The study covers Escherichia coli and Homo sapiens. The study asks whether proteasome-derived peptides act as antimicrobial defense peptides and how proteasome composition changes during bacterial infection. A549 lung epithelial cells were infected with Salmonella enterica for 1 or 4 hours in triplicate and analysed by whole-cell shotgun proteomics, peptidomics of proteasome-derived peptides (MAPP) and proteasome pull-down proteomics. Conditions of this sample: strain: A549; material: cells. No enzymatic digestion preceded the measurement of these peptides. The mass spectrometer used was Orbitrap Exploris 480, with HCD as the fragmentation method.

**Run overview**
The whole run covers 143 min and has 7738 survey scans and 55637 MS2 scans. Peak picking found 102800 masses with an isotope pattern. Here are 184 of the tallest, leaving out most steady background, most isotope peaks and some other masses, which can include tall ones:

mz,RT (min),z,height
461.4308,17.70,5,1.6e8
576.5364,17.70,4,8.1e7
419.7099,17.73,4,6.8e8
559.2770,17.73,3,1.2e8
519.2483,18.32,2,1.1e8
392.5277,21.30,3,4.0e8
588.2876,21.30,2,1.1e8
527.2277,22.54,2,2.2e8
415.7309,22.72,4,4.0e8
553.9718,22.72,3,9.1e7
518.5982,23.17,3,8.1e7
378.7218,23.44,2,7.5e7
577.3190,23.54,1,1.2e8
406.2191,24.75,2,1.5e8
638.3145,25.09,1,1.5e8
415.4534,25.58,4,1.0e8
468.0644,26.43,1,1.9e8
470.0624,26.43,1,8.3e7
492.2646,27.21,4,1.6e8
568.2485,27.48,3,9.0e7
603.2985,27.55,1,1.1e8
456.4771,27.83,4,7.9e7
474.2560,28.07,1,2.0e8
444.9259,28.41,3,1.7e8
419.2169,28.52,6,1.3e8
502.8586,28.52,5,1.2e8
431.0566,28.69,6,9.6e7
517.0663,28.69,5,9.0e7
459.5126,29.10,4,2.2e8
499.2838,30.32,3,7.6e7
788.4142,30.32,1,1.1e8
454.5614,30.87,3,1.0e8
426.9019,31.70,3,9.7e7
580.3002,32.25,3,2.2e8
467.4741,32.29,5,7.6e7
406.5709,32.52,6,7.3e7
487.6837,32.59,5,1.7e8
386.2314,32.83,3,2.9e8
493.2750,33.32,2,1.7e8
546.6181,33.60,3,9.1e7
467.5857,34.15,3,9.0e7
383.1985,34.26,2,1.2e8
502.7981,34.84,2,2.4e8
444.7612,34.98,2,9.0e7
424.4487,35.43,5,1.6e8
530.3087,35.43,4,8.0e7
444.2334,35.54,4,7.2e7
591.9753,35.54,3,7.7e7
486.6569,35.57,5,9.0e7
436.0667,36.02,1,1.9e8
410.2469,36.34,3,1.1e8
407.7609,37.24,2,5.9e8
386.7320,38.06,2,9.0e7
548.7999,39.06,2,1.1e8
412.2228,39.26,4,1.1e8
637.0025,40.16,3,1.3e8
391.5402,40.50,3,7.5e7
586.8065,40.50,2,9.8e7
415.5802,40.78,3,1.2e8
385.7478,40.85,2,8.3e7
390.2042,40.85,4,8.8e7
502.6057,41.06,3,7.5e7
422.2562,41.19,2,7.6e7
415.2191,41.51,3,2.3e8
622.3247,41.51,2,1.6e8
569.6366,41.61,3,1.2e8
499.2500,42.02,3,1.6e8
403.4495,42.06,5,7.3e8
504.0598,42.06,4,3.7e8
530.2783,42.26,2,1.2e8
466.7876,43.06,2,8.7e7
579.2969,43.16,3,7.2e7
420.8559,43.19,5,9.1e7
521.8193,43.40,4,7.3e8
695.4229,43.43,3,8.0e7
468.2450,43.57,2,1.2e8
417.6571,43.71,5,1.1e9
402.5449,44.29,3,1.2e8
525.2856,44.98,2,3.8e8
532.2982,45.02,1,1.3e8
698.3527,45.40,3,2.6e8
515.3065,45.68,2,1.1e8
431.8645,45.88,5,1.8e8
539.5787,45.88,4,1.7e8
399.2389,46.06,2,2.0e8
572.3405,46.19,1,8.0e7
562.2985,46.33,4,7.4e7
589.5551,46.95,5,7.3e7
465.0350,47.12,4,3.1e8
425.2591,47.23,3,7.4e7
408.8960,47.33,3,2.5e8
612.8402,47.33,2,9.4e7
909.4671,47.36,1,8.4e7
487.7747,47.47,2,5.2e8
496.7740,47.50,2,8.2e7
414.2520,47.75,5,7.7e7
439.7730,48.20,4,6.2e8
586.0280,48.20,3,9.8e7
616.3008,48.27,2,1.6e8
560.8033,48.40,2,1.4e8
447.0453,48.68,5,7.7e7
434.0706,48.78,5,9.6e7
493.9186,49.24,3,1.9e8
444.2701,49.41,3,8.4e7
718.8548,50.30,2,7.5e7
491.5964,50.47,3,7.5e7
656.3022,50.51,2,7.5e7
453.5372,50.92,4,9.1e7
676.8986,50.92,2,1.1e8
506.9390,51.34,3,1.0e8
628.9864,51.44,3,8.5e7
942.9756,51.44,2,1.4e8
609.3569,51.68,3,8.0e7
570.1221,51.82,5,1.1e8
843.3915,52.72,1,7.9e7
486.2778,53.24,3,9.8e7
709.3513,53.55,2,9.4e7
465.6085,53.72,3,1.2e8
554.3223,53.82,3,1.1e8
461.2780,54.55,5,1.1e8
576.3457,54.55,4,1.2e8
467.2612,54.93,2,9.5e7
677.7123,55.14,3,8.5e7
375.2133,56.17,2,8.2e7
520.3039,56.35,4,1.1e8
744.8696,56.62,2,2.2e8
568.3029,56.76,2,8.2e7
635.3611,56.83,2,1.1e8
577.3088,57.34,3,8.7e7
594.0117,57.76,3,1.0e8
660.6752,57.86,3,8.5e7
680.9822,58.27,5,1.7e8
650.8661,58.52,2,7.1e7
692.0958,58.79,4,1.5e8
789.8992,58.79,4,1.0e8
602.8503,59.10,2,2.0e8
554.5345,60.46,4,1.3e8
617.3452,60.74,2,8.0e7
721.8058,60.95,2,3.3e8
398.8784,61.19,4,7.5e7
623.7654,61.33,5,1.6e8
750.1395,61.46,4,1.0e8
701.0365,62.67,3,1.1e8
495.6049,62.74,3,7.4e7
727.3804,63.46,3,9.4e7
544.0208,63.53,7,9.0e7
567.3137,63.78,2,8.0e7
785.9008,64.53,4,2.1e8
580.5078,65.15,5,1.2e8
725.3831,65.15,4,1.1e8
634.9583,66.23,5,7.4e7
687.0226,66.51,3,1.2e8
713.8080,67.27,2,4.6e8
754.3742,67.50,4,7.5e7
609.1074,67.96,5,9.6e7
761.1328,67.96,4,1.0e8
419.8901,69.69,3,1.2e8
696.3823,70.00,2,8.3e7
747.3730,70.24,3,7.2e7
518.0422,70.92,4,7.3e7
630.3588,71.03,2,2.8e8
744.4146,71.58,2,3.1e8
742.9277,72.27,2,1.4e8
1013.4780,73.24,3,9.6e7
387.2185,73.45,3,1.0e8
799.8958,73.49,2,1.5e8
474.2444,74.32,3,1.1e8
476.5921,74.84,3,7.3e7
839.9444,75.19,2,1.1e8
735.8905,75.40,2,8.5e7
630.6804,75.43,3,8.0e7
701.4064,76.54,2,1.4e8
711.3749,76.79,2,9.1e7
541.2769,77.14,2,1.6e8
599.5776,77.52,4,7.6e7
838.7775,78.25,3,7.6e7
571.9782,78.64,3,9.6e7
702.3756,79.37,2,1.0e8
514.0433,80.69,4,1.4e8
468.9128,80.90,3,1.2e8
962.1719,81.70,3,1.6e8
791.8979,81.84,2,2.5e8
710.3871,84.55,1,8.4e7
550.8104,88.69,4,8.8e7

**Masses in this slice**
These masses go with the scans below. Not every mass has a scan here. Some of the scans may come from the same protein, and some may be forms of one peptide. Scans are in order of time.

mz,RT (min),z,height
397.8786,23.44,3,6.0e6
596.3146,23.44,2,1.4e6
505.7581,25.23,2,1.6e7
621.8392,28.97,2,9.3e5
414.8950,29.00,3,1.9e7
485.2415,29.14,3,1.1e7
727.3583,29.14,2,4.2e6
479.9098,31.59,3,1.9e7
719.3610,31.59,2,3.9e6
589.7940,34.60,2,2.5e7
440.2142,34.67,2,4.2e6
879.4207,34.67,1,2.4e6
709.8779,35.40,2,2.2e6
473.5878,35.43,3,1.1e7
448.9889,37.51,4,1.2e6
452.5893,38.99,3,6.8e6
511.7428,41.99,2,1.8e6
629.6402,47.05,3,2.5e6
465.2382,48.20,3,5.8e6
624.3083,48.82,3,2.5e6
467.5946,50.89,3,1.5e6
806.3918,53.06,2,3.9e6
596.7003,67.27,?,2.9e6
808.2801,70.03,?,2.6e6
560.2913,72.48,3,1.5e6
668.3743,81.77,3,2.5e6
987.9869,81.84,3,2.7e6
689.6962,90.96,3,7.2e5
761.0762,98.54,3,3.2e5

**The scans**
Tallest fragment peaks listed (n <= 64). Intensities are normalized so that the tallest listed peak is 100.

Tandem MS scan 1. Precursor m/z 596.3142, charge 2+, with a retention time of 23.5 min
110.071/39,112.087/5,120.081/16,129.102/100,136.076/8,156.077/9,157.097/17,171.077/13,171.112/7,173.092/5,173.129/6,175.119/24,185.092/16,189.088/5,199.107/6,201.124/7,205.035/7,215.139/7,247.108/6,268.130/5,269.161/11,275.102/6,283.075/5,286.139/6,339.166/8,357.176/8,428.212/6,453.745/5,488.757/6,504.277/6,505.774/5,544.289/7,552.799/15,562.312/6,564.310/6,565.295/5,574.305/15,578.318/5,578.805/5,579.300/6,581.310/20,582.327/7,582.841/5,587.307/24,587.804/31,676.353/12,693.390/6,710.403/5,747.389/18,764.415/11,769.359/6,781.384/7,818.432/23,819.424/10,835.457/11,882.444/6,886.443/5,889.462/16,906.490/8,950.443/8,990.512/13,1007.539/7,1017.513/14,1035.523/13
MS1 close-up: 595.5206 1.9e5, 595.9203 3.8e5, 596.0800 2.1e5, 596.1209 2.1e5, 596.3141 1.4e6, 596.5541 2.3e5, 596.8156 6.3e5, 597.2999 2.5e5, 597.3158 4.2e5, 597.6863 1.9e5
Interpretation: SPTAAANFTRR (99%)
Protein: Proteasome subunit beta type-2 (PSMB2, P49721)
Fragment assignments: y1 = 175.119 | y6 = 764.415 | y7 = 835.457 | y8 = 906.490 | y8(2+) = 453.745 | y9 = 1007.539 | y9(2+) = 504.277 | y10(2+) = 552.799 | b2 = 185.092 | b3 = 286.139 | b4 = 357.176 | b5 = 428.212 | b10 = 1017.513 | y4-NH3 = 562.312 | y5-NH3 = 676.353 | y6-NH3 = 747.389 | y7-NH3 = 818.432 | y8-NH3 = 889.462 | y9-NH3 = 990.512 | y10-NH3(2+) = 544.289 | b3-H2O = 268.130 | b4-H2O = 339.166 | a2 = 157.097 | precursor-H2O(2+) = 587.307 | precursor-NH3(2+) = 587.804 | int. PT-CO = 171.112 | int. TA = 173.092 | int. PT = 199.107 | immonium R-NH3 = 112.087 | immonium F = 120.081

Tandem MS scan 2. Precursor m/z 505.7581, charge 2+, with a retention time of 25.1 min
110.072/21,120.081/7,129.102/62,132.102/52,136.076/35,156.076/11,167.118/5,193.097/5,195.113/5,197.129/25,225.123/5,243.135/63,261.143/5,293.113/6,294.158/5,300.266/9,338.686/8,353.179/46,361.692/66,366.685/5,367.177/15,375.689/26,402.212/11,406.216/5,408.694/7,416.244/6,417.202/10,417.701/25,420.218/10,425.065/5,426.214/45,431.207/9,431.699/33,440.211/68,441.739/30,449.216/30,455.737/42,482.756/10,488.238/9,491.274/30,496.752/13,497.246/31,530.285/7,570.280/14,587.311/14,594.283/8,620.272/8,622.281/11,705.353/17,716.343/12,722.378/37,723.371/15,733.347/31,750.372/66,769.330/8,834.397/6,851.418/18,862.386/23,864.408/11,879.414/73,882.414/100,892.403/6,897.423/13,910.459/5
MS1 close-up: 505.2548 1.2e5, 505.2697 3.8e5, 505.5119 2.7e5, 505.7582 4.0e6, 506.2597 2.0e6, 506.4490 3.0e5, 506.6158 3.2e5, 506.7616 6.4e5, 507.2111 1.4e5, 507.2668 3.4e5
Interpretation: KMRNGYEL (99%)
Protein: Proteasome subunit beta type-2 (PSMB2, P49721)
Fragment assignments: y1 = 132.102 | y2 = 261.143 | y7 = 882.414 | b3 = 416.244 | b4 = 530.285 | b5 = 587.311 | b5(2+) = 294.158 | b6 = 750.372 | b6(2+) = 375.689 | b7 = 879.414 | b7(2+) = 440.211 | y2-H2O = 243.135 | y7-H2O = 864.408 | b5-NH3 = 570.280 | b6-NH3 = 733.347 | b6-H2O(2+) = 366.685 | b6-NH3(2+) = 367.177 | b7-NH3 = 862.386 | b7-H2O(2+) = 431.207 | b7-NH3(2+) = 431.699 | a6 = 722.378 | a7 = 851.418 | precursor-H2O(2+) = 496.752 | precursor-NH3(2+) = 497.246 | int. YE = 293.113 | immonium Y = 136.076

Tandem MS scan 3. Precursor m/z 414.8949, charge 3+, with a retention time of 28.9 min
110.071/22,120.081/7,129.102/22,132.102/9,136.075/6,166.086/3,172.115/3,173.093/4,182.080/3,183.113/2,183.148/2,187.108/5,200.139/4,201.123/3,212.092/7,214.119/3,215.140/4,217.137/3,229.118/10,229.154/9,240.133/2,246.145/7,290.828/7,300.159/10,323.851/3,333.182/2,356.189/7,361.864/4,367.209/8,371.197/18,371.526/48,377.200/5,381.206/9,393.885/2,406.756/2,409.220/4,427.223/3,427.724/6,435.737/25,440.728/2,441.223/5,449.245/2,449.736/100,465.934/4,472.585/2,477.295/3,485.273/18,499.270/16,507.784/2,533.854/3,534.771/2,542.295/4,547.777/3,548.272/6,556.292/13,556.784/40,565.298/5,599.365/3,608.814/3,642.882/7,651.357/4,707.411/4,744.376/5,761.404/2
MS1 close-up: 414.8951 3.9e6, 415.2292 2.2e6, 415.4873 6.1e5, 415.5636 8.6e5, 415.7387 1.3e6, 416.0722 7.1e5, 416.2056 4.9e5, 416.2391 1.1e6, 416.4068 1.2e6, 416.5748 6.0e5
Interpretation: RSRTPYHVNL (90%)
Protein: Proteasome subunit beta type-2 (PSMB2, P49721)
Fragment assignments: y1 = 132.102 | y2 = 246.145 | b6 = 761.404 | b6(2+) = 381.206 | b7(2+) = 449.736 | b8(2+) = 499.270 | b9(2+) = 556.292 | y2-NH3 = 229.118 | b6-NH3 = 744.376 | b7-H2O(2+) = 440.728 | b7-NH3(2+) = 441.223 | b9-NH3(2+) = 547.777 | precursor-NH3(3+) = 409.220 | immonium H = 110.071 | immonium Y = 136.075

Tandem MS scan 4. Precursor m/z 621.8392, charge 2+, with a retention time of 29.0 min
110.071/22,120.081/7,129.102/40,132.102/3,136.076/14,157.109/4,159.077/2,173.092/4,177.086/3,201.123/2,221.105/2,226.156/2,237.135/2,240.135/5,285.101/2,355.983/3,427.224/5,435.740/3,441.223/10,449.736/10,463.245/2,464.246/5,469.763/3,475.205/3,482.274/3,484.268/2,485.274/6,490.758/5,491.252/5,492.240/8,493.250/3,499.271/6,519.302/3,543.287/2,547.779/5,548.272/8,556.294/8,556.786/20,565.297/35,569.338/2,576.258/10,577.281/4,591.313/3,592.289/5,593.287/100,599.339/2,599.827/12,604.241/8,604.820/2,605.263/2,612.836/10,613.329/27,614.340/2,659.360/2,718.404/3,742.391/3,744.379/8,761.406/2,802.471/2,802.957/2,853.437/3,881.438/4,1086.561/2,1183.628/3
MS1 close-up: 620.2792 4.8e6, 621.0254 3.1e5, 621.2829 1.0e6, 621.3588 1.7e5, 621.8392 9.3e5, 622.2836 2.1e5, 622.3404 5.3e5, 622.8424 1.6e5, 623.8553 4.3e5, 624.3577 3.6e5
The same neutral mass as scan 3, at another charge and at about the same time. Shared peaks include scan 3's b6, b7(2+), b8(2+), b9(2+) and y1.
Interpretation: RSRTPYHVNL (99%)
Protein: Proteasome subunit beta type-2 (PSMB2, P49721)
Fragment assignments: y1 = 132.102 | y4 = 482.274 | y6 = 742.391 | y9 = 1086.561 | b6 = 761.406 | b7(2+) = 449.736 | b8(2+) = 499.271 | b9(2+) = 556.294 | b4-NH3 = 484.268 | b6-NH3 = 744.379 | b7-NH3 = 881.438 | b7-NH3(2+) = 441.223 | b8-NH3(2+) = 490.758 | b9-NH3(2+) = 547.779 | precursor-H2O(2+) = 612.836 | precursor-NH3(2+) = 613.329 | immonium H = 110.071 | immonium Y = 136.076

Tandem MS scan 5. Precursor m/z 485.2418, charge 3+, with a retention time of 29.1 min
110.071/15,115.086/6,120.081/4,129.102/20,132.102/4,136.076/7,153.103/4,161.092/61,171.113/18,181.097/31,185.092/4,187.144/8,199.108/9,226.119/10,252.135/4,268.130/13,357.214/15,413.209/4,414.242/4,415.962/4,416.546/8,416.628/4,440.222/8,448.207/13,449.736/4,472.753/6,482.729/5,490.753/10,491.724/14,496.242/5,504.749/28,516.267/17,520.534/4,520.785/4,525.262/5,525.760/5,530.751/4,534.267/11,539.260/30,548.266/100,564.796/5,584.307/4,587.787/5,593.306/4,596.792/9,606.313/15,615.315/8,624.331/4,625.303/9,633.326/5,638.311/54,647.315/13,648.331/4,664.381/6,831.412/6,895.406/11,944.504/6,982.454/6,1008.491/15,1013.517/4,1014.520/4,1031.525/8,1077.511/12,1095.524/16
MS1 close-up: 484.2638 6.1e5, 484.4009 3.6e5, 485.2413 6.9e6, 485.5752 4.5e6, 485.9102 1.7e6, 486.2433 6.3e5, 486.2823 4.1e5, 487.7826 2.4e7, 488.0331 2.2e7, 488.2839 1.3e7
Interpretation: KM(ox)RNGYELSPTAA (90%)
Protein: Proteasome subunit beta type-2 (PSMB2, P49721)
Fragment assignments: y2 = 161.092 | b7 = 895.406 | b7(2+) = 448.207 | b8 = 1008.491 | b8(2+) = 504.749 | b9 = 1095.524 | b9(2+) = 548.266 | b10(2+) = 596.792 | b11(2+) = 647.315 | b7-CH4SO = 831.412 | b9-CH4SO = 1031.525 | b9-H2O = 1077.511 | b9-H2O(2+) = 539.260 | b10-H2O(2+) = 587.787 | b11-H2O(2+) = 638.311 | int. PT-CO = 171.113 | int. PT-H2O = 181.097 | int. SP = 185.092 | int. PT = 199.108 | immonium Y = 136.076

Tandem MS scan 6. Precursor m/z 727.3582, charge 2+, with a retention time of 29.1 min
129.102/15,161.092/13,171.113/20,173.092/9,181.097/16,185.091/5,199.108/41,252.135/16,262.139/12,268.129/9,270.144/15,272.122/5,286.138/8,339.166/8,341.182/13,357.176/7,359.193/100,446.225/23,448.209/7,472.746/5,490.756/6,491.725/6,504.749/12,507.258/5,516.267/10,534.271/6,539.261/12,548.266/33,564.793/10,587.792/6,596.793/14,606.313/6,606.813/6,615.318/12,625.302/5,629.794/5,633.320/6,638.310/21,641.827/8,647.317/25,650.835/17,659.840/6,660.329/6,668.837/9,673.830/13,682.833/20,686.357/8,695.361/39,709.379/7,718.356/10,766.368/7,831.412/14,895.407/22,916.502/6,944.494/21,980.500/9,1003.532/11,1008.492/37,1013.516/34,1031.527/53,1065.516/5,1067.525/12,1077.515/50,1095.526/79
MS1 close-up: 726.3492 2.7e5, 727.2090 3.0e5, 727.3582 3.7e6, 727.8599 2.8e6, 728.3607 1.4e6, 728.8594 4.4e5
The same neutral mass as scan 5, at another charge and at about the same time. The peaks in common include that scan's b7(2+), b8, b8(2+), b9, b9(2+), b10(2+), b11(2+) and y2.
Interpretation: KM(ox)RNGYELSPTAA (99%)
Protein: Proteasome subunit beta type-2 (PSMB2, P49721)
Fragment assignments: y2 = 161.092 | y3 = 262.139 | y4 = 359.193 | y5 = 446.225 | b6 = 766.368 | b7 = 895.407 | b7(2+) = 448.209 | b8 = 1008.492 | b8(2+) = 504.749 | b9 = 1095.526 | b9(2+) = 548.266 | b10(2+) = 596.793 | b11(2+) = 647.317 | b12(2+) = 682.833 | y4-H2O = 341.182 | b7-CH4SO = 831.412 | b8-CH4SO = 944.494 | b9-CH4SO = 1031.527 | b9-H2O = 1077.515 | b9-H2O(2+) = 539.261 | b10-H2O(2+) = 587.792 | b11-H2O(2+) = 638.310 | b12-H2O(2+) = 673.830 | a8 = 980.500 | a9 = 1067.525 | precursor-CH4SO(2+) = 695.361 | precursor-H2O(2+) = 718.356 | int. PT-CO = 171.113 | int. TA = 173.092 | int. PT-H2O = 181.097 | int. SP = 185.091 | int. PT = 199.108 | int. PTA-H2O = 252.135 | int. SPT-H2O = 268.129 | int. PTA = 270.144 | int. SPT = 286.138 | int. SPTA = 357.176

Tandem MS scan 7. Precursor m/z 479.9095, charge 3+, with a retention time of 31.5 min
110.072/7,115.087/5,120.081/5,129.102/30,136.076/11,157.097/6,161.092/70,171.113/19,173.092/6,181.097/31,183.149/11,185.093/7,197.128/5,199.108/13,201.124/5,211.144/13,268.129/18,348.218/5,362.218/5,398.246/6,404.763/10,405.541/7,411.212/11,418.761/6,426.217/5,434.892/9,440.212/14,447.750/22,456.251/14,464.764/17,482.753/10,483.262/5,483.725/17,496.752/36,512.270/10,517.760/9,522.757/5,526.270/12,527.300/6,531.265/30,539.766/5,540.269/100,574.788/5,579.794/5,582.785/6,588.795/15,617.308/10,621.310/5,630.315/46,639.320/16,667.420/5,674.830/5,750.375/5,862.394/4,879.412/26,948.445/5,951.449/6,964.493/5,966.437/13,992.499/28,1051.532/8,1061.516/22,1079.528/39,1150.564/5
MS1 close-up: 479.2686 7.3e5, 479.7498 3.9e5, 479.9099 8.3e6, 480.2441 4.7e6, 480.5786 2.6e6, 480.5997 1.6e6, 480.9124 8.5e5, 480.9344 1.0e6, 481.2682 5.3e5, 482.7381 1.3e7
Against scan 6, the neutral mass is about 16.00 Da lighter. The peaks in common include scan 6's y2. Shifted by that mass, divided by the ion's charge: scan 6's b6 to 750.375, b7 to 879.412, b7(2+) to 440.212, b8 to 992.499, b8(2+) to 496.752.
Interpretation: KMRNGYELSPTAA (99%)
Protein: Proteasome subunit beta type-2 (PSMB2, P49721)
Fragment assignments: y2 = 161.092 | b6 = 750.375 | b7 = 879.412 | b7(2+) = 440.212 | b8 = 992.499 | b8(2+) = 496.752 | b9 = 1079.528 | b9(2+) = 540.269 | b10(2+) = 588.795 | b11(2+) = 639.320 | b7-NH3 = 862.394 | b9-H2O = 1061.516 | b9-H2O(2+) = 531.265 | b10-H2O(2+) = 579.794 | b11-H2O(2+) = 630.315 | a9 = 1051.532 | int. SP-CO = 157.097 | int. PT-CO = 171.113 | int. TA = 173.092 | int. PT-H2O = 181.097 | int. SP = 185.093 | int. PT = 199.108 | int. LS = 201.124 | immonium Y = 136.076

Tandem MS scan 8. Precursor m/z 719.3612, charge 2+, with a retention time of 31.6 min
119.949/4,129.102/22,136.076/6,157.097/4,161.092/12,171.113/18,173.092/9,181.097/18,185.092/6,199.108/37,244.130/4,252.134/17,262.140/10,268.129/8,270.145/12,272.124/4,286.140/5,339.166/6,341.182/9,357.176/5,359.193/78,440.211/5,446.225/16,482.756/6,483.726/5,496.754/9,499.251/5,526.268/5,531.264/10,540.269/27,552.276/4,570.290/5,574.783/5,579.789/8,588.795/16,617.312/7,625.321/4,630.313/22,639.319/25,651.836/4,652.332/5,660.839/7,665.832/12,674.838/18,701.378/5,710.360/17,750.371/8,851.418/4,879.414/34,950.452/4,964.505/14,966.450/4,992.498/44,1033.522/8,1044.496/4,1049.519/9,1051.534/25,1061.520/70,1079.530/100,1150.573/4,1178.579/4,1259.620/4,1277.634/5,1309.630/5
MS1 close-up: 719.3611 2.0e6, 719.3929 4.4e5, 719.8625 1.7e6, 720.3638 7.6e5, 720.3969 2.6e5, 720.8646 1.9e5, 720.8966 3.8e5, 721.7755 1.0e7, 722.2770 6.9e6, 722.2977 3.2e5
The same neutral mass as scan 7, in a different charge state and at about the same time. Recurring here: scan 7's b7(2+), b8, b8(2+), b9, b9(2+), b10(2+), b11(2+) and y2.
Interpretation: KMRNGYELSPTAA (99%)
Protein: Proteasome subunit beta type-2 (PSMB2, P49721)
Fragment assignments: y2 = 161.092 | y3 = 262.140 | y4 = 359.193 | y5 = 446.225 | y8 = 851.418 | y11 = 1178.579 | y12 = 1309.630 | b6 = 750.371 | b7 = 879.414 | b7(2+) = 440.211 | b8 = 992.498 | b8(2+) = 496.754 | b9 = 1079.530 | b9(2+) = 540.269 | b10(2+) = 588.795 | b11 = 1277.634 | b11(2+) = 639.319 | b12(2+) = 674.838 | y3-H2O = 244.130 | y4-H2O = 341.182 | b9-H2O = 1061.520 | b9-H2O(2+) = 531.264 | b10-H2O(2+) = 579.789 | b11-H2O = 1259.620 | b11-H2O(2+) = 630.313 | b12-H2O(2+) = 665.832 | a8 = 964.505 | a9 = 1051.534 | precursor-H2O(2+) = 710.360 | int. SP-CO = 157.097 | int. PT-CO = 171.113 | int. TA = 173.092 | int. PT-H2O = 181.097 | int. SP = 185.092 | int. PT = 199.108 | int. PTA-H2O = 252.134 | int. SPT-H2O = 268.129 | int. PTA = 270.145 | int. SPT = 286.140 | int. SPTA = 357.176 | immonium Y = 136.076

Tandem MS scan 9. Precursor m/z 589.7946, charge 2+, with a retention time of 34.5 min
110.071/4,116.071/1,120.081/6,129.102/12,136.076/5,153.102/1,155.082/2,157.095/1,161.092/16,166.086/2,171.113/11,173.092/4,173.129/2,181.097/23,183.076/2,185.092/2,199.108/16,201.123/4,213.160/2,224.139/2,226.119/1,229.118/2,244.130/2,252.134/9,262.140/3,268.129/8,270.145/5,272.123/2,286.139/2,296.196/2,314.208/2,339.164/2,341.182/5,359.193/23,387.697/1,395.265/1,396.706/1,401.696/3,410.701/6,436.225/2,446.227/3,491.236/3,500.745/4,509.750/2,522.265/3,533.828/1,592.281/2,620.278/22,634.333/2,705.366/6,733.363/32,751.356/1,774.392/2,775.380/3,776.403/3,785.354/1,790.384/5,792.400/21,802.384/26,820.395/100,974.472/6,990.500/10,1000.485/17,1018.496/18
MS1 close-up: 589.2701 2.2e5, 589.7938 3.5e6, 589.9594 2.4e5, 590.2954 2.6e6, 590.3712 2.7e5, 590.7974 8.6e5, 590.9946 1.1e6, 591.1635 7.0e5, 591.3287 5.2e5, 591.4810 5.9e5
Compared with scan 7, the neutral mass is about 259.13 Da lighter. The peaks in common include scan 7's y2. Moved by the same mass, divided by the ion's charge: scan 7's b6 to 491.236 (b4 here), b7 to 620.278 (b5 here), b8 to 733.363 (b6 here), b9 to 820.395 (b7 here), b9(2+) to 410.701 (b7(2+) here).
Interpretation: RNGYELSPTAA (99%)
Protein: Proteasome subunit beta type-2 (PSMB2, P49721)
Fragment assignments: y2 = 161.092 | y3 = 262.140 | y4 = 359.193 | y5 = 446.227 | b4 = 491.236 | b5 = 620.278 | b6 = 733.363 | b7 = 820.395 | b7(2+) = 410.701 | b9 = 1018.496 | b9(2+) = 509.750 | y3-H2O = 244.130 | y4-H2O = 341.182 | b7-H2O = 802.384 | b7-H2O(2+) = 401.696 | b9-H2O = 1000.485 | b9-H2O(2+) = 500.745 | a5 = 592.281 | a6 = 705.366 | a7 = 792.400 | a9 = 990.500 | int. TA-H2O = 155.082 | int. PT-CO = 171.113 | int. TA = 173.092 | int. LS-CO = 173.129 | int. PT-H2O = 181.097 | int. SP = 185.092 | int. PT = 199.108 | int. LS = 201.123 | int. PTA-H2O = 252.134 | int. SPT-H2O = 268.129 | int. PTA = 270.145 | int. SPT = 286.139 | immonium Y = 136.076

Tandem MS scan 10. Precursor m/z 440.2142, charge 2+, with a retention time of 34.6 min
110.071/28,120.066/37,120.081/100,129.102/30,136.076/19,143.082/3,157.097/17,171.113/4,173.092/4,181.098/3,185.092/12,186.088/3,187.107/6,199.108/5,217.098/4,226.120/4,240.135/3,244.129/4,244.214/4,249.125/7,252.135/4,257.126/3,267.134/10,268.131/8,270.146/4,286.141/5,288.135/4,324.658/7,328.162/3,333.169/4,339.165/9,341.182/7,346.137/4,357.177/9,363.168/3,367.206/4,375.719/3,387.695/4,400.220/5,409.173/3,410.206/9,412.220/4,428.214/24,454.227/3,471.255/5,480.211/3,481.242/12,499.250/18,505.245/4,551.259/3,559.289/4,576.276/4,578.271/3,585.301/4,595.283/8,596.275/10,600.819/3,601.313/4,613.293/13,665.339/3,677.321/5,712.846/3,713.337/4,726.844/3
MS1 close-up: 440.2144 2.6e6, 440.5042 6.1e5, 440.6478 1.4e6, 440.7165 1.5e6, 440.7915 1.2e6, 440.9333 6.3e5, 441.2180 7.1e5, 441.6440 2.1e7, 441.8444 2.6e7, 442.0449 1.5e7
Relative to scan 1, this peptide measures about 312.20 Da lighter. Recurring here: that scan's b2, b3, b4 and b5.
Interpretation: SPTAAANFT (99%)
Protein: Proteasome subunit beta type-2 (PSMB2, P49721)
Fragment assignments: y1 = 120.066 | y2 = 267.134 | b2 = 185.092 | b3 = 286.141 | b4 = 357.177 | b5 = 428.214 | b6 = 499.250 | b7 = 613.293 | y2-H2O = 249.125 | y3-H2O = 363.168 | y5-H2O = 505.245 | y6-H2O = 576.276 | y7-H2O = 677.321 | b3-H2O = 268.131 | b4-H2O = 339.165 | b5-H2O = 410.206 | b6-H2O = 481.242 | b7-H2O = 595.283 | b7-NH3 = 596.275 | a2 = 157.097 | a5 = 400.220 | a6 = 471.255 | a7 = 585.301 | int. AA = 143.082 | int. PT-CO = 171.113 | int. TA = 173.092 | int. PT-H2O = 181.098 | int. AN = 186.088 | int. PT = 199.108 | int. TAA-H2O = 226.120 | int. TAA = 244.129 | int. PTA-H2O = 252.135 | int. AAN = 257.126 | int. PTA = 270.146 | int. AAAN = 328.162 | int. PTAA = 341.182 | int. PTAAA = 412.220 | immonium F = 120.081

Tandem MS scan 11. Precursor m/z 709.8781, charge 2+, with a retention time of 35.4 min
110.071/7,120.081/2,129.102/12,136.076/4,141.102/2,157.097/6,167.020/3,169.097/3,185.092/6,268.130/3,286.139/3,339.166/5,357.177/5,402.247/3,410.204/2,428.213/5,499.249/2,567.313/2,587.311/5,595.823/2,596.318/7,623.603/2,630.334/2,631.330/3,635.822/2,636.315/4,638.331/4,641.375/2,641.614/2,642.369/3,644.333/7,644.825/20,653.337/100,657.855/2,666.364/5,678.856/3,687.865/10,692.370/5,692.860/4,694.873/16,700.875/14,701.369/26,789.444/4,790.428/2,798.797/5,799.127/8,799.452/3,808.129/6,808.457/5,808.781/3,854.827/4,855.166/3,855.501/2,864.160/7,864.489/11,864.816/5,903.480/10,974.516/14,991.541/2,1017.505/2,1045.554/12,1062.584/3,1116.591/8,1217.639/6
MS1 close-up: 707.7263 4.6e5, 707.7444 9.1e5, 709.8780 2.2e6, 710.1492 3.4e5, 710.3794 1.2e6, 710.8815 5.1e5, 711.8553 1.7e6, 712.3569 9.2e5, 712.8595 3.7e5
Against scan 1, the neutral mass is about 227.13 Da heavier. Shared peaks include scan 1's b2, b3, b4, b5 and b10. Moved by the same mass, divided by the ion's charge: that scan's y1 to 402.247 (y3 here), y6 to 991.541 (y8 here), y7 to 1062.584 (y9 here), y8(2+) to 567.313 (y10(2+) here), y10(2+) to 666.364 (y12(2+) here).
Interpretation: SPTAAANFTRRNL (99%)
Protein: Proteasome subunit beta type-2 (PSMB2, P49721)
Fragment assignments: y3 = 402.247 | y8 = 991.541 | y9 = 1062.584 | y10(2+) = 567.313 | y12(2+) = 666.364 | b2 = 185.092 | b3 = 286.139 | b4 = 357.177 | b5 = 428.213 | b6 = 499.249 | b10 = 1017.505 | b11(2+) = 587.311 | b12(2+) = 644.333 | y5-H2O = 641.375 | y5-NH3 = 642.369 | y6-NH3 = 789.444 | y7-NH3 = 903.480 | y8-NH3 = 974.516 | y9-NH3 = 1045.554 | y10-NH3 = 1116.591 | y11-NH3 = 1217.639 | y12-NH3(2+) = 657.855 | b3-H2O = 268.130 | b4-H2O = 339.166 | b5-H2O = 410.204 | b12-NH3(2+) = 635.822 | a2 = 157.097 | precursor-H2O(2+) = 700.875 | precursor-NH3(2+) = 701.369 | immonium F = 120.081

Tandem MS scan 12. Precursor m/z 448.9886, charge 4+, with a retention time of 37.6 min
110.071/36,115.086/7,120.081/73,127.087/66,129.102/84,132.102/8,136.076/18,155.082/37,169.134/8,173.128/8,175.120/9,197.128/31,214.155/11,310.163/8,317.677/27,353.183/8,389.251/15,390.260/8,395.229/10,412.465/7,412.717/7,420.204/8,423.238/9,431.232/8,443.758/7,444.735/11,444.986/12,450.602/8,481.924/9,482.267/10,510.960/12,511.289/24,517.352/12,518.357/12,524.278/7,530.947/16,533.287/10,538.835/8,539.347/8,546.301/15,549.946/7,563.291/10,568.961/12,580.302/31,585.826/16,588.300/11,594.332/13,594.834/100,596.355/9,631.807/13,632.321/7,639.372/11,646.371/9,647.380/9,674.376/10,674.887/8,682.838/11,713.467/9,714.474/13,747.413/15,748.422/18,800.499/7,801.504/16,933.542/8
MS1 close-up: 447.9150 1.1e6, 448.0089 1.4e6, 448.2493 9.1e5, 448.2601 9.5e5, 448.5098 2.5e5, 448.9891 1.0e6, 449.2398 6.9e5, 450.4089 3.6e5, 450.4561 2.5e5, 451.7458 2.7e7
Interpretation: ANFTRRNLADCLRSR (90%)
Protein: Proteasome subunit beta type-2 (PSMB2, P49721)
Fragment assignments: y1 = 175.120 | y5(2+) = 317.677 | y9(2+) = 524.278 | y14(4+) = 431.232 | b10(2+) = 580.302 | b11(2+) = 631.807 | precursor-NH3(4+) = 444.735 | immonium F = 120.081 | precursor-NH3(4+) isotope = 444.986

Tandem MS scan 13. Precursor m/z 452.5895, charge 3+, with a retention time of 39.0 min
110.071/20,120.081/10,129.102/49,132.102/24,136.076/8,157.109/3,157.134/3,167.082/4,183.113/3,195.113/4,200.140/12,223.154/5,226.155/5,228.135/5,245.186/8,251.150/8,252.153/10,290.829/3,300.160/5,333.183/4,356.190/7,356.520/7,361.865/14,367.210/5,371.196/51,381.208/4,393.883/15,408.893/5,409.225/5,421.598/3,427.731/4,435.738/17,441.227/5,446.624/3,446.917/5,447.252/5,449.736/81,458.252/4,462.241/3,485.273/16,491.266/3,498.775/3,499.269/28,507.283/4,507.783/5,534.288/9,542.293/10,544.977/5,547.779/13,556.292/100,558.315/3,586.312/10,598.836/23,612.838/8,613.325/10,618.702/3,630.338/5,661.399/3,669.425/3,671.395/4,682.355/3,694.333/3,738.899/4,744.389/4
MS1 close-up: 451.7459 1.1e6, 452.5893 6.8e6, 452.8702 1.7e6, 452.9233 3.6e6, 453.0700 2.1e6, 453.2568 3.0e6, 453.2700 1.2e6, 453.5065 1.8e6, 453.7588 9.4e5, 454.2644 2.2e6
Relative to scan 4, the neutral mass is about 113.08 Da heavier. Shared peaks include that scan's b7(2+), b8(2+), b9(2+) and y1.
Interpretation: RSRTPYHVNLL (95%)
Protein: Proteasome subunit beta type-2 (PSMB2, P49721)
Fragment assignments: y1 = 132.102 | y2 = 245.186 | b4(2+) = 251.150 | b6(2+) = 381.208 | b7(2+) = 449.736 | b8(2+) = 499.269 | b9(2+) = 556.292 | b10(2+) = 612.838 | y6-NH3(2+) = 371.196 | b7-NH3(2+) = 441.227 | b9-NH3(2+) = 547.779 | precursor-NH3(3+) = 446.917 | int. NL-CO = 200.140 | int. NL = 228.135 | immonium H = 110.071 | immonium Y = 136.076 | precursor-NH3(3+) isotope = 447.252

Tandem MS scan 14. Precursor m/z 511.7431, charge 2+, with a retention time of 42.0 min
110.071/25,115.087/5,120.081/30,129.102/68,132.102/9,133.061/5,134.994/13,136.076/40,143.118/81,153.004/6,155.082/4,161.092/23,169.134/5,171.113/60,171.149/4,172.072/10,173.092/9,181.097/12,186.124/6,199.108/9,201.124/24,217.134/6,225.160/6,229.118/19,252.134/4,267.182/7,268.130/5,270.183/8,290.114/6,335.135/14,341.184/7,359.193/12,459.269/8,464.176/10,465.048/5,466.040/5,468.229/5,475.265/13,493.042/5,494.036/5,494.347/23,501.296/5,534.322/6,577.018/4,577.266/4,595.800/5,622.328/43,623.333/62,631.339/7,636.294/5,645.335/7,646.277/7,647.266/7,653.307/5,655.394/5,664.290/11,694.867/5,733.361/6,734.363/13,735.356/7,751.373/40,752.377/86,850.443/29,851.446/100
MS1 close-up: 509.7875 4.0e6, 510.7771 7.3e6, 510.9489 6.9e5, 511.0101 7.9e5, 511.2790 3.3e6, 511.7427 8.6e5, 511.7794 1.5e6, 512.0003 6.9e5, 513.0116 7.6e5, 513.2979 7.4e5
Relative to scan 9, this peptide measures about 156.10 Da lighter. Shared peaks include scan 9's y2 and y4. Moved by the same mass: that scan's b4 to 335.135 (b3 here), b5 to 464.176 (b4 here), b6 to 577.266 (b5 here), b7 to 664.290 (b6 here).
Interpretation: NGYELSPTAA (90%)
Protein: Proteasome subunit beta type-2 (PSMB2, P49721)
Fragment assignments: y2 = 161.092 | y4 = 359.193 | b2 = 172.072 | b3 = 335.135 | b4 = 464.176 | b5 = 577.266 | b6 = 664.290 | y4-H2O = 341.184 | b6-H2O = 646.277 | b6-NH3 = 647.266 | immonium Y = 136.076
Apparently also in the isolation window: AVVEFSRNV, 2+, precursor 510.78. Ions: b2 = 171.113 | b3 = 270.183 | y4 = 475.265 | y5 = 622.328 | y6 = 751.373 | y7 = 850.443

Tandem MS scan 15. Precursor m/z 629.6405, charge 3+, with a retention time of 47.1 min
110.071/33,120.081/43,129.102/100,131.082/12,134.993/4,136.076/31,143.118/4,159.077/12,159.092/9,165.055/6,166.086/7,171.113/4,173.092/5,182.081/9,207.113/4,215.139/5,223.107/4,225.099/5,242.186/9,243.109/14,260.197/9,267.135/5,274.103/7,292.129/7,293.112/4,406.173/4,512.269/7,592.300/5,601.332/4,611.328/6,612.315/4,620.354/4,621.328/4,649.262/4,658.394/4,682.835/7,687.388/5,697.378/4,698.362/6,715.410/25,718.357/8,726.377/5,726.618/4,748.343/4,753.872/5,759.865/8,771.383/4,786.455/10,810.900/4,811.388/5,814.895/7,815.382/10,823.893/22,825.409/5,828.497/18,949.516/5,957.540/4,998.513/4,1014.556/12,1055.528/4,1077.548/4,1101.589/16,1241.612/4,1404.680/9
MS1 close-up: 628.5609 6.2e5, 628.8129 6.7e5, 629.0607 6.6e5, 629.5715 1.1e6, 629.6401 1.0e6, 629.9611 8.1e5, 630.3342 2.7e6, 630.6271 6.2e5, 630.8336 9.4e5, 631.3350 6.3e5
Interpretation: KM(ox)RNGYELSPTAAANFT (90%)
Protein: Proteasome subunit beta type-2 (PSMB2, P49721)
Fragment assignments: y2 = 267.135 | b12(2+) = 682.835 | b13(2+) = 718.357 | b14(2+) = 753.872 | b15(2+) = 810.900 | immonium F = 120.081 | immonium Y = 136.076

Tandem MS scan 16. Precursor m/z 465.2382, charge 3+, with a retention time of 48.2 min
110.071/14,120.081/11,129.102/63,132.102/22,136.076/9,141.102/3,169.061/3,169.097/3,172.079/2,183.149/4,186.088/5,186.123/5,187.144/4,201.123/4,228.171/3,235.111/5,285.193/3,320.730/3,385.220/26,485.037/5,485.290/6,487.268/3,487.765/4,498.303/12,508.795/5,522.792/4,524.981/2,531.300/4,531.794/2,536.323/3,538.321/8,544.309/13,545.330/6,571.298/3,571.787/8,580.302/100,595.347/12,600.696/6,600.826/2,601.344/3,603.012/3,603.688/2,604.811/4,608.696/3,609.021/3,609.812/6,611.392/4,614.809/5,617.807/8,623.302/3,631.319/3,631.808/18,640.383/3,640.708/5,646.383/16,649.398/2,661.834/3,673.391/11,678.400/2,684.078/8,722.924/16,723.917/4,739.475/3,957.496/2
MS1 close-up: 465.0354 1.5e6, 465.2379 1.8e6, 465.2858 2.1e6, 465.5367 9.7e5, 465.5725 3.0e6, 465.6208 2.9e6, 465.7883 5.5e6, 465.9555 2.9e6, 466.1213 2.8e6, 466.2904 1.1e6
Interpretation: ANFTRRNLADCL (95%)
Protein: Proteasome subunit beta type-2 (PSMB2, P49721)
Fragment assignments: y1 = 132.102 | y2 = 235.111 | y10(2+) = 604.811 | y11(2+) = 661.834 | b2 = 186.088 | b8(2+) = 487.268 | b9(2+) = 522.792 | b10(2+) = 580.302 | b11(2+) = 631.808 | b2-NH3 = 169.061 | b10-H2O(2+) = 571.298 | b10-NH3(2+) = 571.787 | b11-NH3(2+) = 623.302 | immonium F = 120.081

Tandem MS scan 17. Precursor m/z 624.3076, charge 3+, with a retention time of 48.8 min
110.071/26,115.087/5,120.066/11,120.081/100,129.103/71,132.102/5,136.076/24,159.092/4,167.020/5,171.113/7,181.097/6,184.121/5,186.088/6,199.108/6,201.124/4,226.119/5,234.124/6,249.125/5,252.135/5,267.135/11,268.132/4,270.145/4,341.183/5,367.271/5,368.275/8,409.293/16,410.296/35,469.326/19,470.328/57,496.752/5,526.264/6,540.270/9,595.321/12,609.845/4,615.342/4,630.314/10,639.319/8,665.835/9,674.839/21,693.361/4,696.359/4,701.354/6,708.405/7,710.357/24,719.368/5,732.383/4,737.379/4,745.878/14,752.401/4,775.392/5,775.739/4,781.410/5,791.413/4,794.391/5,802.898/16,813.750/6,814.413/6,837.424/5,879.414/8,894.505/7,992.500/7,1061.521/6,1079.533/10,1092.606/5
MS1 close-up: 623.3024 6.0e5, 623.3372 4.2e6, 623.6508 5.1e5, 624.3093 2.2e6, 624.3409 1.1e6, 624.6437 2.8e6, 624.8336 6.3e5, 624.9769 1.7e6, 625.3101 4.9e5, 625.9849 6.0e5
Against scan 15, the neutral mass is about 16.00 Da lighter. Recurring here: scan 15's y2. Shifted by that mass, divided by the ion's charge: scan 15's b12(2+) to 674.839, b13(2+) to 710.357, b14(2+) to 745.878, b15(2+) to 802.898.
Interpretation: KMRNGYELSPTAAANFT (99%)
Protein: Proteasome subunit beta type-2 (PSMB2, P49721)
Fragment assignments: y1 = 120.066 | y2 = 267.135 | b7 = 879.414 | b8 = 992.500 | b8(2+) = 496.752 | b9 = 1079.533 | b9(2+) = 540.270 | b11(2+) = 639.319 | b12(2+) = 674.839 | b13(2+) = 710.357 | b14(2+) = 745.878 | b15(2+) = 802.898 | y2-H2O = 249.125 | b9-H2O = 1061.521 | b11-H2O(2+) = 630.314 | b12-H2O(2+) = 665.835 | b13-H2O(2+) = 701.354 | b15-NH3(2+) = 794.391 | int. PT-CO = 171.113 | int. PT-H2O = 181.097 | int. AN = 186.088 | int. PT = 199.108 | int. LS = 201.124 | int. PTA-H2O = 252.135 | int. PTA = 270.145 | int. PTAA = 341.183 | int. PTAAAN = 526.264 | immonium F = 120.081 | immonium Y = 136.076
Apparently also in the isolation window: KNADELVKQKIHPTSVISGYRL, 4+, precursor 624.85. Ions: y1 = 132.102 | y5 = 595.321 | y6 = 708.405 | y8 = 894.505 | y10 = 1092.606

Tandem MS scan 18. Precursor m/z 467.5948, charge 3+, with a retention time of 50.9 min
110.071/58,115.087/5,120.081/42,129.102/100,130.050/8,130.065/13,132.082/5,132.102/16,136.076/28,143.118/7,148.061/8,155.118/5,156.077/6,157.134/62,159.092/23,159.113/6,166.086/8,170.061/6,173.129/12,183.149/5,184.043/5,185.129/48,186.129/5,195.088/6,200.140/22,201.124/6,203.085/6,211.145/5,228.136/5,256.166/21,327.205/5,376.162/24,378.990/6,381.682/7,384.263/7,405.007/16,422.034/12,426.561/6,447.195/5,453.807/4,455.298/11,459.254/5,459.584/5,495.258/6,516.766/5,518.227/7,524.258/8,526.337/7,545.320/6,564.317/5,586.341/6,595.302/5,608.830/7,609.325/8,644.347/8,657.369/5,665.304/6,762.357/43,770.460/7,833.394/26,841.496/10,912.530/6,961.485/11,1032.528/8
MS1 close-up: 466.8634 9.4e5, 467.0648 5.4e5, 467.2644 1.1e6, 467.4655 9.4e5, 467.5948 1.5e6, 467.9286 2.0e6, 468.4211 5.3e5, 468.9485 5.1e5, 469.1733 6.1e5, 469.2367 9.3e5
Interpretation: LAALAKAPFAAHGY (99%)
Protein: Proteasome subunit beta type-2 (PSMB2, P49721)
Fragment assignments: y3 = 376.162 | y4 = 447.195 | y6 = 665.304 | y7 = 762.357 | y7(2+) = 381.682 | y8 = 833.394 | y9 = 961.485 | y10 = 1032.528 | y10(2+) = 516.766 | y12(2+) = 608.830 | y13(2+) = 644.347 | b2 = 185.129 | b3 = 256.166 | a2 = 157.134 | int. HG = 195.088 | int. AK = 200.140 | int. AALA = 327.205 | int. ALAK = 384.263 | int. PFAAH = 524.258 | immonium H = 110.071 | immonium F = 120.081 | immonium Y = 136.076

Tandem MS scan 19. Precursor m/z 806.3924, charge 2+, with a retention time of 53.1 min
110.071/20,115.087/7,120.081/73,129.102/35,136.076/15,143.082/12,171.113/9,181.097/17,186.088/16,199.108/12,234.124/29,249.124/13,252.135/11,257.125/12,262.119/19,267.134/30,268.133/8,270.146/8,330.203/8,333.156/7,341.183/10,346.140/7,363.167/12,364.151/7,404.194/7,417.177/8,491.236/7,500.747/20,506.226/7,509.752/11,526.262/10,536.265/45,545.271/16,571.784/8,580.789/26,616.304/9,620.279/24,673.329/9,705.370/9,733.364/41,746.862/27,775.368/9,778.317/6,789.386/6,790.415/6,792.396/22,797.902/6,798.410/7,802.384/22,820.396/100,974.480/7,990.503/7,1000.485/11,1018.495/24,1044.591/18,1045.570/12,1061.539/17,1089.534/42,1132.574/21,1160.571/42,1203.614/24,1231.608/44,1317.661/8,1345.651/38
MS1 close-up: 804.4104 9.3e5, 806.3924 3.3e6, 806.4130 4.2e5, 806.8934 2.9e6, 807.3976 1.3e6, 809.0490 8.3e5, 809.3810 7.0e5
Compared with scan 17, this peptide measures about 259.13 Da lighter. The peaks in common include that scan's y2. Moved by the same mass, divided by the ion's charge: that scan's b7 to 620.279 (b5 here), b8 to 733.364 (b6 here), b9 to 820.396 (b7 here), b11(2+) to 509.752 (b9(2+) here), b12(2+) to 545.271 (b10(2+) here).
Interpretation: RNGYELSPTAAANFT (99%)
Protein: Proteasome subunit beta type-2 (PSMB2, P49721)
Fragment assignments: y2 = 267.134 | y8 = 792.396 | b4 = 491.236 | b5 = 620.279 | b6 = 733.364 | b7 = 820.396 | b9 = 1018.495 | b9(2+) = 509.752 | b10 = 1089.534 | b10(2+) = 545.271 | b11 = 1160.571 | b11(2+) = 580.789 | b12 = 1231.608 | b12(2+) = 616.304 | b13 = 1345.651 | b13(2+) = 673.329 | b14(2+) = 746.862 | y2-H2O = 249.124 | y3-H2O = 363.167 | y3-NH3 = 364.151 | y5-NH3 = 506.226 | y8-NH3 = 775.368 | b7-H2O = 802.384 | b9-H2O = 1000.485 | b9-H2O(2+) = 500.747 | b10-H2O(2+) = 536.265 | b11-H2O(2+) = 571.784 | a6 = 705.370 | a9 = 990.503 | a10 = 1061.539 | a11 = 1132.574 | a12 = 1203.614 | a13 = 1317.661 | int. AA-CO = 115.087 | int. AA = 143.082 | int. PT-CO = 171.113 | int. PT-H2O = 181.097 | int. AN = 186.088 | int. PT = 199.108 | int. NF-CO = 234.124 | int. PTA-H2O = 252.135 | int. AAN = 257.125 | int. NF = 262.119 | int. PTA = 270.146 | int. ANF = 333.156 | int. PTAA = 341.183 | int. AANF = 404.194 | int. PTAAAN = 526.262 | immonium F = 120.081 | immonium Y = 136.076

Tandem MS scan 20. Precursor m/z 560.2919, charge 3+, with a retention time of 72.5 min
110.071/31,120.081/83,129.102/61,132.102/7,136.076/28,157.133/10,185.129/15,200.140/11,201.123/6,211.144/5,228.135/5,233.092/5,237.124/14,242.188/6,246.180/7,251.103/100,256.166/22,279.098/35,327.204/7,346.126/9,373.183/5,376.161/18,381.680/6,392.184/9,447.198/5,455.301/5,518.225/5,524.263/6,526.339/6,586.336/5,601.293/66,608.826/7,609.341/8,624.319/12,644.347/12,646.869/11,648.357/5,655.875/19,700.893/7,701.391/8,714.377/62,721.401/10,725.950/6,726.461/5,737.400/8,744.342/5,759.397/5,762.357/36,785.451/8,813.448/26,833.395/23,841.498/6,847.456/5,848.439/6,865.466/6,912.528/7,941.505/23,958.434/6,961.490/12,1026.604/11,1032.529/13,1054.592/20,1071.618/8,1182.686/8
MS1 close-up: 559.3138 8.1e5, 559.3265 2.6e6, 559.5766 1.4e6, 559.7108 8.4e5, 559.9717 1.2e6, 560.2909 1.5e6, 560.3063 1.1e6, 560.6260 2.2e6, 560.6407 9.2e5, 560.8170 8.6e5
Compared with scan 18, this peptide measures about 278.09 Da heavier. Shared peaks include scan 18's y4, y7, y7(2+), y8, y9, y10, y12(2+) and y13(2+).
Interpretation: DYLAALAKAPFAAHGY (99%)
Protein: Proteasome subunit beta type-2 (PSMB2, P49721)
Fragment assignments: y3 = 376.161 | y4 = 447.198 | y7 = 762.357 | y7(2+) = 381.680 | y8 = 833.395 | y9 = 961.490 | y10 = 1032.529 | y12(2+) = 608.826 | y13(2+) = 644.347 | y14(2+) = 700.893 | b2 = 279.098 | b3 = 392.184 | a2 = 251.103 | int. LA-CO = 157.133 | int. LA = 185.129 | int. AK = 200.140 | int. LAA = 256.166 | int. AALA = 327.204 | int. PFAAH = 524.263 | immonium H = 110.071 | immonium F = 120.081 | immonium Y = 136.076 | y14(2+) isotope = 701.391
Apparently also in the isolation window: RSEIDLVQIKQMFA, 3+, precursor 559.97. Ions: y2 = 237.124 | b3 = 373.183 | b5 = 601.293 | y5 = 624.319 | b6 = 714.377 | y6 = 737.400 | b7 = 813.448 | y7 = 865.466 | b8 = 941.505 | b9 = 1054.592 | b10 = 1182.686

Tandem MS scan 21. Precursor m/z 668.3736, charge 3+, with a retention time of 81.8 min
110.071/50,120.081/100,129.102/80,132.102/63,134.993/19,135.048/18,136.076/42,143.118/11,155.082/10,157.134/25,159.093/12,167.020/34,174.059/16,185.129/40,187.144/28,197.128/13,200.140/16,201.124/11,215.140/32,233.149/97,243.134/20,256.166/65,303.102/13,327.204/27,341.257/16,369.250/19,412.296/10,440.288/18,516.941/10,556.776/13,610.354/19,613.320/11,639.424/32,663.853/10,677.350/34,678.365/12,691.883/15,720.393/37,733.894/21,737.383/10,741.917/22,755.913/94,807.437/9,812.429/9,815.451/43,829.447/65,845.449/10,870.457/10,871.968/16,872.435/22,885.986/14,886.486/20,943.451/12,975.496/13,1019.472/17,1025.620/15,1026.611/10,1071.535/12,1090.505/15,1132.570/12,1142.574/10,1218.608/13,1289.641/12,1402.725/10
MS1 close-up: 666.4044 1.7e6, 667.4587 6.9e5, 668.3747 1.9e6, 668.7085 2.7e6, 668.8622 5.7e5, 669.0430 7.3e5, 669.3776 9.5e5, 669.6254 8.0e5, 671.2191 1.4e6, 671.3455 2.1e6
Interpretation: LAALAKAPFAAHGYGAFLTL (99%)
Protein: Proteasome subunit beta type-2 (PSMB2, P49721)
Fragment assignments: y1 = 132.102 | y2 = 233.149 | b2 = 185.129 | b3 = 256.166 | b4 = 369.250 | b5 = 440.288 | b7 = 639.424 | b11 = 1025.620 | b13(2+) = 610.354 | b14(2+) = 691.883 | b15(2+) = 720.393 | b16(2+) = 755.913 | b17(2+) = 829.447 | b18(2+) = 885.986 | y2-H2O = 215.140 | a2 = 157.134 | a4 = 341.257 | a5 = 412.296 | int. AK = 200.140 | int. AALA = 327.204 | immonium H = 110.071 | immonium F = 120.081 | immonium Y = 136.076 | b18(2+) isotope = 886.486

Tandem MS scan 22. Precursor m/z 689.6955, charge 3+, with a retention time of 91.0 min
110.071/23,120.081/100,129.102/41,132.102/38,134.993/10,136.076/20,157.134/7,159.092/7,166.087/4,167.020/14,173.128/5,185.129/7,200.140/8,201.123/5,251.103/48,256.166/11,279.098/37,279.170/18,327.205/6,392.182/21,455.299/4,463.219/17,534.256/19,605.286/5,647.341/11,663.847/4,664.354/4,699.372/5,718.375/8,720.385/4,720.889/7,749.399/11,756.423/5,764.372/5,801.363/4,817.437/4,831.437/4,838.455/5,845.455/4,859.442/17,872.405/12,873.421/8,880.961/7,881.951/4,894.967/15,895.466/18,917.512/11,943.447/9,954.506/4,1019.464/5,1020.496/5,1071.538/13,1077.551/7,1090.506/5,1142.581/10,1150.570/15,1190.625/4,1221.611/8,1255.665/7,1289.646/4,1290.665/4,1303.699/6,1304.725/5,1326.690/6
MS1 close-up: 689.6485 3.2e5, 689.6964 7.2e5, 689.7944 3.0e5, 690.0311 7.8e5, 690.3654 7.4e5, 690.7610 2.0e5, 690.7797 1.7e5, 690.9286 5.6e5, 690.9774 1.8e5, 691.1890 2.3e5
Compared with scan 20, this peptide measures about 388.21 Da heavier. The peaks in common include scan 20's b2 and b3. Shifted by that mass, divided by the ion's charge: that scan's y3 to 764.372 (y7 here), y7 to 1150.570 (y11 here), y8 to 1221.611 (y12 here), y13(2+) to 838.455 (y17(2+) here).
Interpretation: DYLAALAKAPFAAHGYGAFL (99%)
Protein: Proteasome subunit beta type-2 (PSMB2, P49721)
Fragment assignments: y1 = 132.102 | y2 = 279.170 | y7 = 764.372 | y11 = 1150.570 | y12 = 1221.611 | y17(2+) = 838.455 | b2 = 279.098 | b3 = 392.182 | b4 = 463.219 | b5 = 534.256 | b6 = 647.341 | b7 = 718.375 | b9 = 917.512 | b13 = 1303.699 | b14(2+) = 720.889 | b15(2+) = 749.399 | b17(2+) = 859.442 | b18(2+) = 894.967 | a2 = 251.103 | int. LA-CO = 157.134 | int. LA = 185.129 | int. AK = 200.140 | int. LAA = 256.166 | int. AALA = 327.205 | immonium H = 110.071 | immonium F = 120.081 | immonium Y = 136.076 | b18(2+) isotope = 895.466

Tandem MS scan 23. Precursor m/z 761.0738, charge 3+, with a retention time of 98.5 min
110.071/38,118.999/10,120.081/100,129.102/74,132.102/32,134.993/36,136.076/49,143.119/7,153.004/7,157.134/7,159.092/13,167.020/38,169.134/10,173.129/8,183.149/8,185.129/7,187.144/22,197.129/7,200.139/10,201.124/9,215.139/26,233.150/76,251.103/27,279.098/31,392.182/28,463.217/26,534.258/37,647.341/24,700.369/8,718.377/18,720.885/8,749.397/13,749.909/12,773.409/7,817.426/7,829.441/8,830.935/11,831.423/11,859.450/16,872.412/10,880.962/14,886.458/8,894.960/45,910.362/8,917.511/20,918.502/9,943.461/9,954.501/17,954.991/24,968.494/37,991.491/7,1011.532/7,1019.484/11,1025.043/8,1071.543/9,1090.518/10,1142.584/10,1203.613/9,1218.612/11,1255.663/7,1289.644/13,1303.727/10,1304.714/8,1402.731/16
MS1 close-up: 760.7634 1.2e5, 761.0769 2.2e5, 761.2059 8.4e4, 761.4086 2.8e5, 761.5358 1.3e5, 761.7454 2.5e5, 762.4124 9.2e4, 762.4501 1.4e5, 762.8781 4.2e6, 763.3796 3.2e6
Relative to scan 22, the neutral mass is about 214.13 Da heavier. Shared peaks include that scan's b6, b7, b9, b14(2+), b15(2+), b17(2+), b18(2+) and y1.
Interpretation: DYLAALAKAPFAAHGYGAFLTL (99%)
Protein: Proteasome subunit beta type-2 (PSMB2, P49721)
Fragment assignments: y1 = 132.102 | y2 = 233.150 | b2 = 279.098 | b3 = 392.182 | b4 = 463.217 | b5 = 534.258 | b6 = 647.341 | b7 = 718.377 | b9 = 917.511 | b14(2+) = 720.885 | b15(2+) = 749.397 | b16(2+) = 830.935 | b17(2+) = 859.450 | b18(2+) = 894.960 | b19(2+) = 968.494 | b20(2+) = 1025.043 | y2-H2O = 215.139 | y15-H2O(2+) = 773.409 | b7-H2O = 700.369 | b8-NH3 = 829.441 | a2 = 251.103 | int. LA-CO = 157.134 | int. LA = 185.129 | int. AK = 200.139 | immonium H = 110.071 | immonium F = 120.081 | immonium Y = 136.076

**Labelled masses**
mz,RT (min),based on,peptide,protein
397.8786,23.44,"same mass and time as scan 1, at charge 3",SPTAAANFTRR,PSMB2
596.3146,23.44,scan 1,SPTAAANFTRR,PSMB2
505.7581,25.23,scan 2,KMRNGYEL,PSMB2
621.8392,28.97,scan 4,RSRTPYHVNL,PSMB2
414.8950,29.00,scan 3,RSRTPYHVNL,PSMB2
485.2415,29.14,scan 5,KM(ox)RNGYELSPTAA,PSMB2
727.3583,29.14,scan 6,KM(ox)RNGYELSPTAA,PSMB2
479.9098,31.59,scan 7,KMRNGYELSPTAA,PSMB2
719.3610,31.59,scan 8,KMRNGYELSPTAA,PSMB2
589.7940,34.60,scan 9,RNGYELSPTAA,PSMB2
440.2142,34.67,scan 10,SPTAAANFT,PSMB2
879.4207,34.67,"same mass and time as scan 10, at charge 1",SPTAAANFT,PSMB2
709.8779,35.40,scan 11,SPTAAANFTRRNL,PSMB2
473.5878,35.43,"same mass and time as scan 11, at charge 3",SPTAAANFTRRNL,PSMB2
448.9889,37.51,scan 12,ANFTRRNLADCLRSR,PSMB2
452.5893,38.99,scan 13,RSRTPYHVNLL,PSMB2
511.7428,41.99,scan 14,NGYELSPTAA,PSMB2
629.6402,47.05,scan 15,KM(ox)RNGYELSPTAAANFT,PSMB2
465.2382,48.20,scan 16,ANFTRRNLADCL,PSMB2
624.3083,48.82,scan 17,KMRNGYELSPTAAANFT,PSMB2
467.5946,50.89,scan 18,LAALAKAPFAAHGY,PSMB2
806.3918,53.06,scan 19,RNGYELSPTAAANFT,PSMB2
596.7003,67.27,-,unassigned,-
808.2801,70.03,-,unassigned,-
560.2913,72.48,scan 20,DYLAALAKAPFAAHGY,PSMB2
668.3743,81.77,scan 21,LAALAKAPFAAHGYGAFLTL,PSMB2
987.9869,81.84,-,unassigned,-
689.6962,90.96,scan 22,DYLAALAKAPFAAHGYGAFL,PSMB2
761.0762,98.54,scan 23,DYLAALAKAPFAAHGYGAFLTL,PSMB2

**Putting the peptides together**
- Scans 1, 2, 3, 4, 5, 6, 7, 8, 9, 10, 11, 12, 13, 14, 15, 16, 17, 18, 19, 20, 21, 22 and 23: 18 peptides of Proteasome subunit beta type-2 (PSMB2, P49721). These scans cover residues 68-103 and 119-140 of its 201 residues.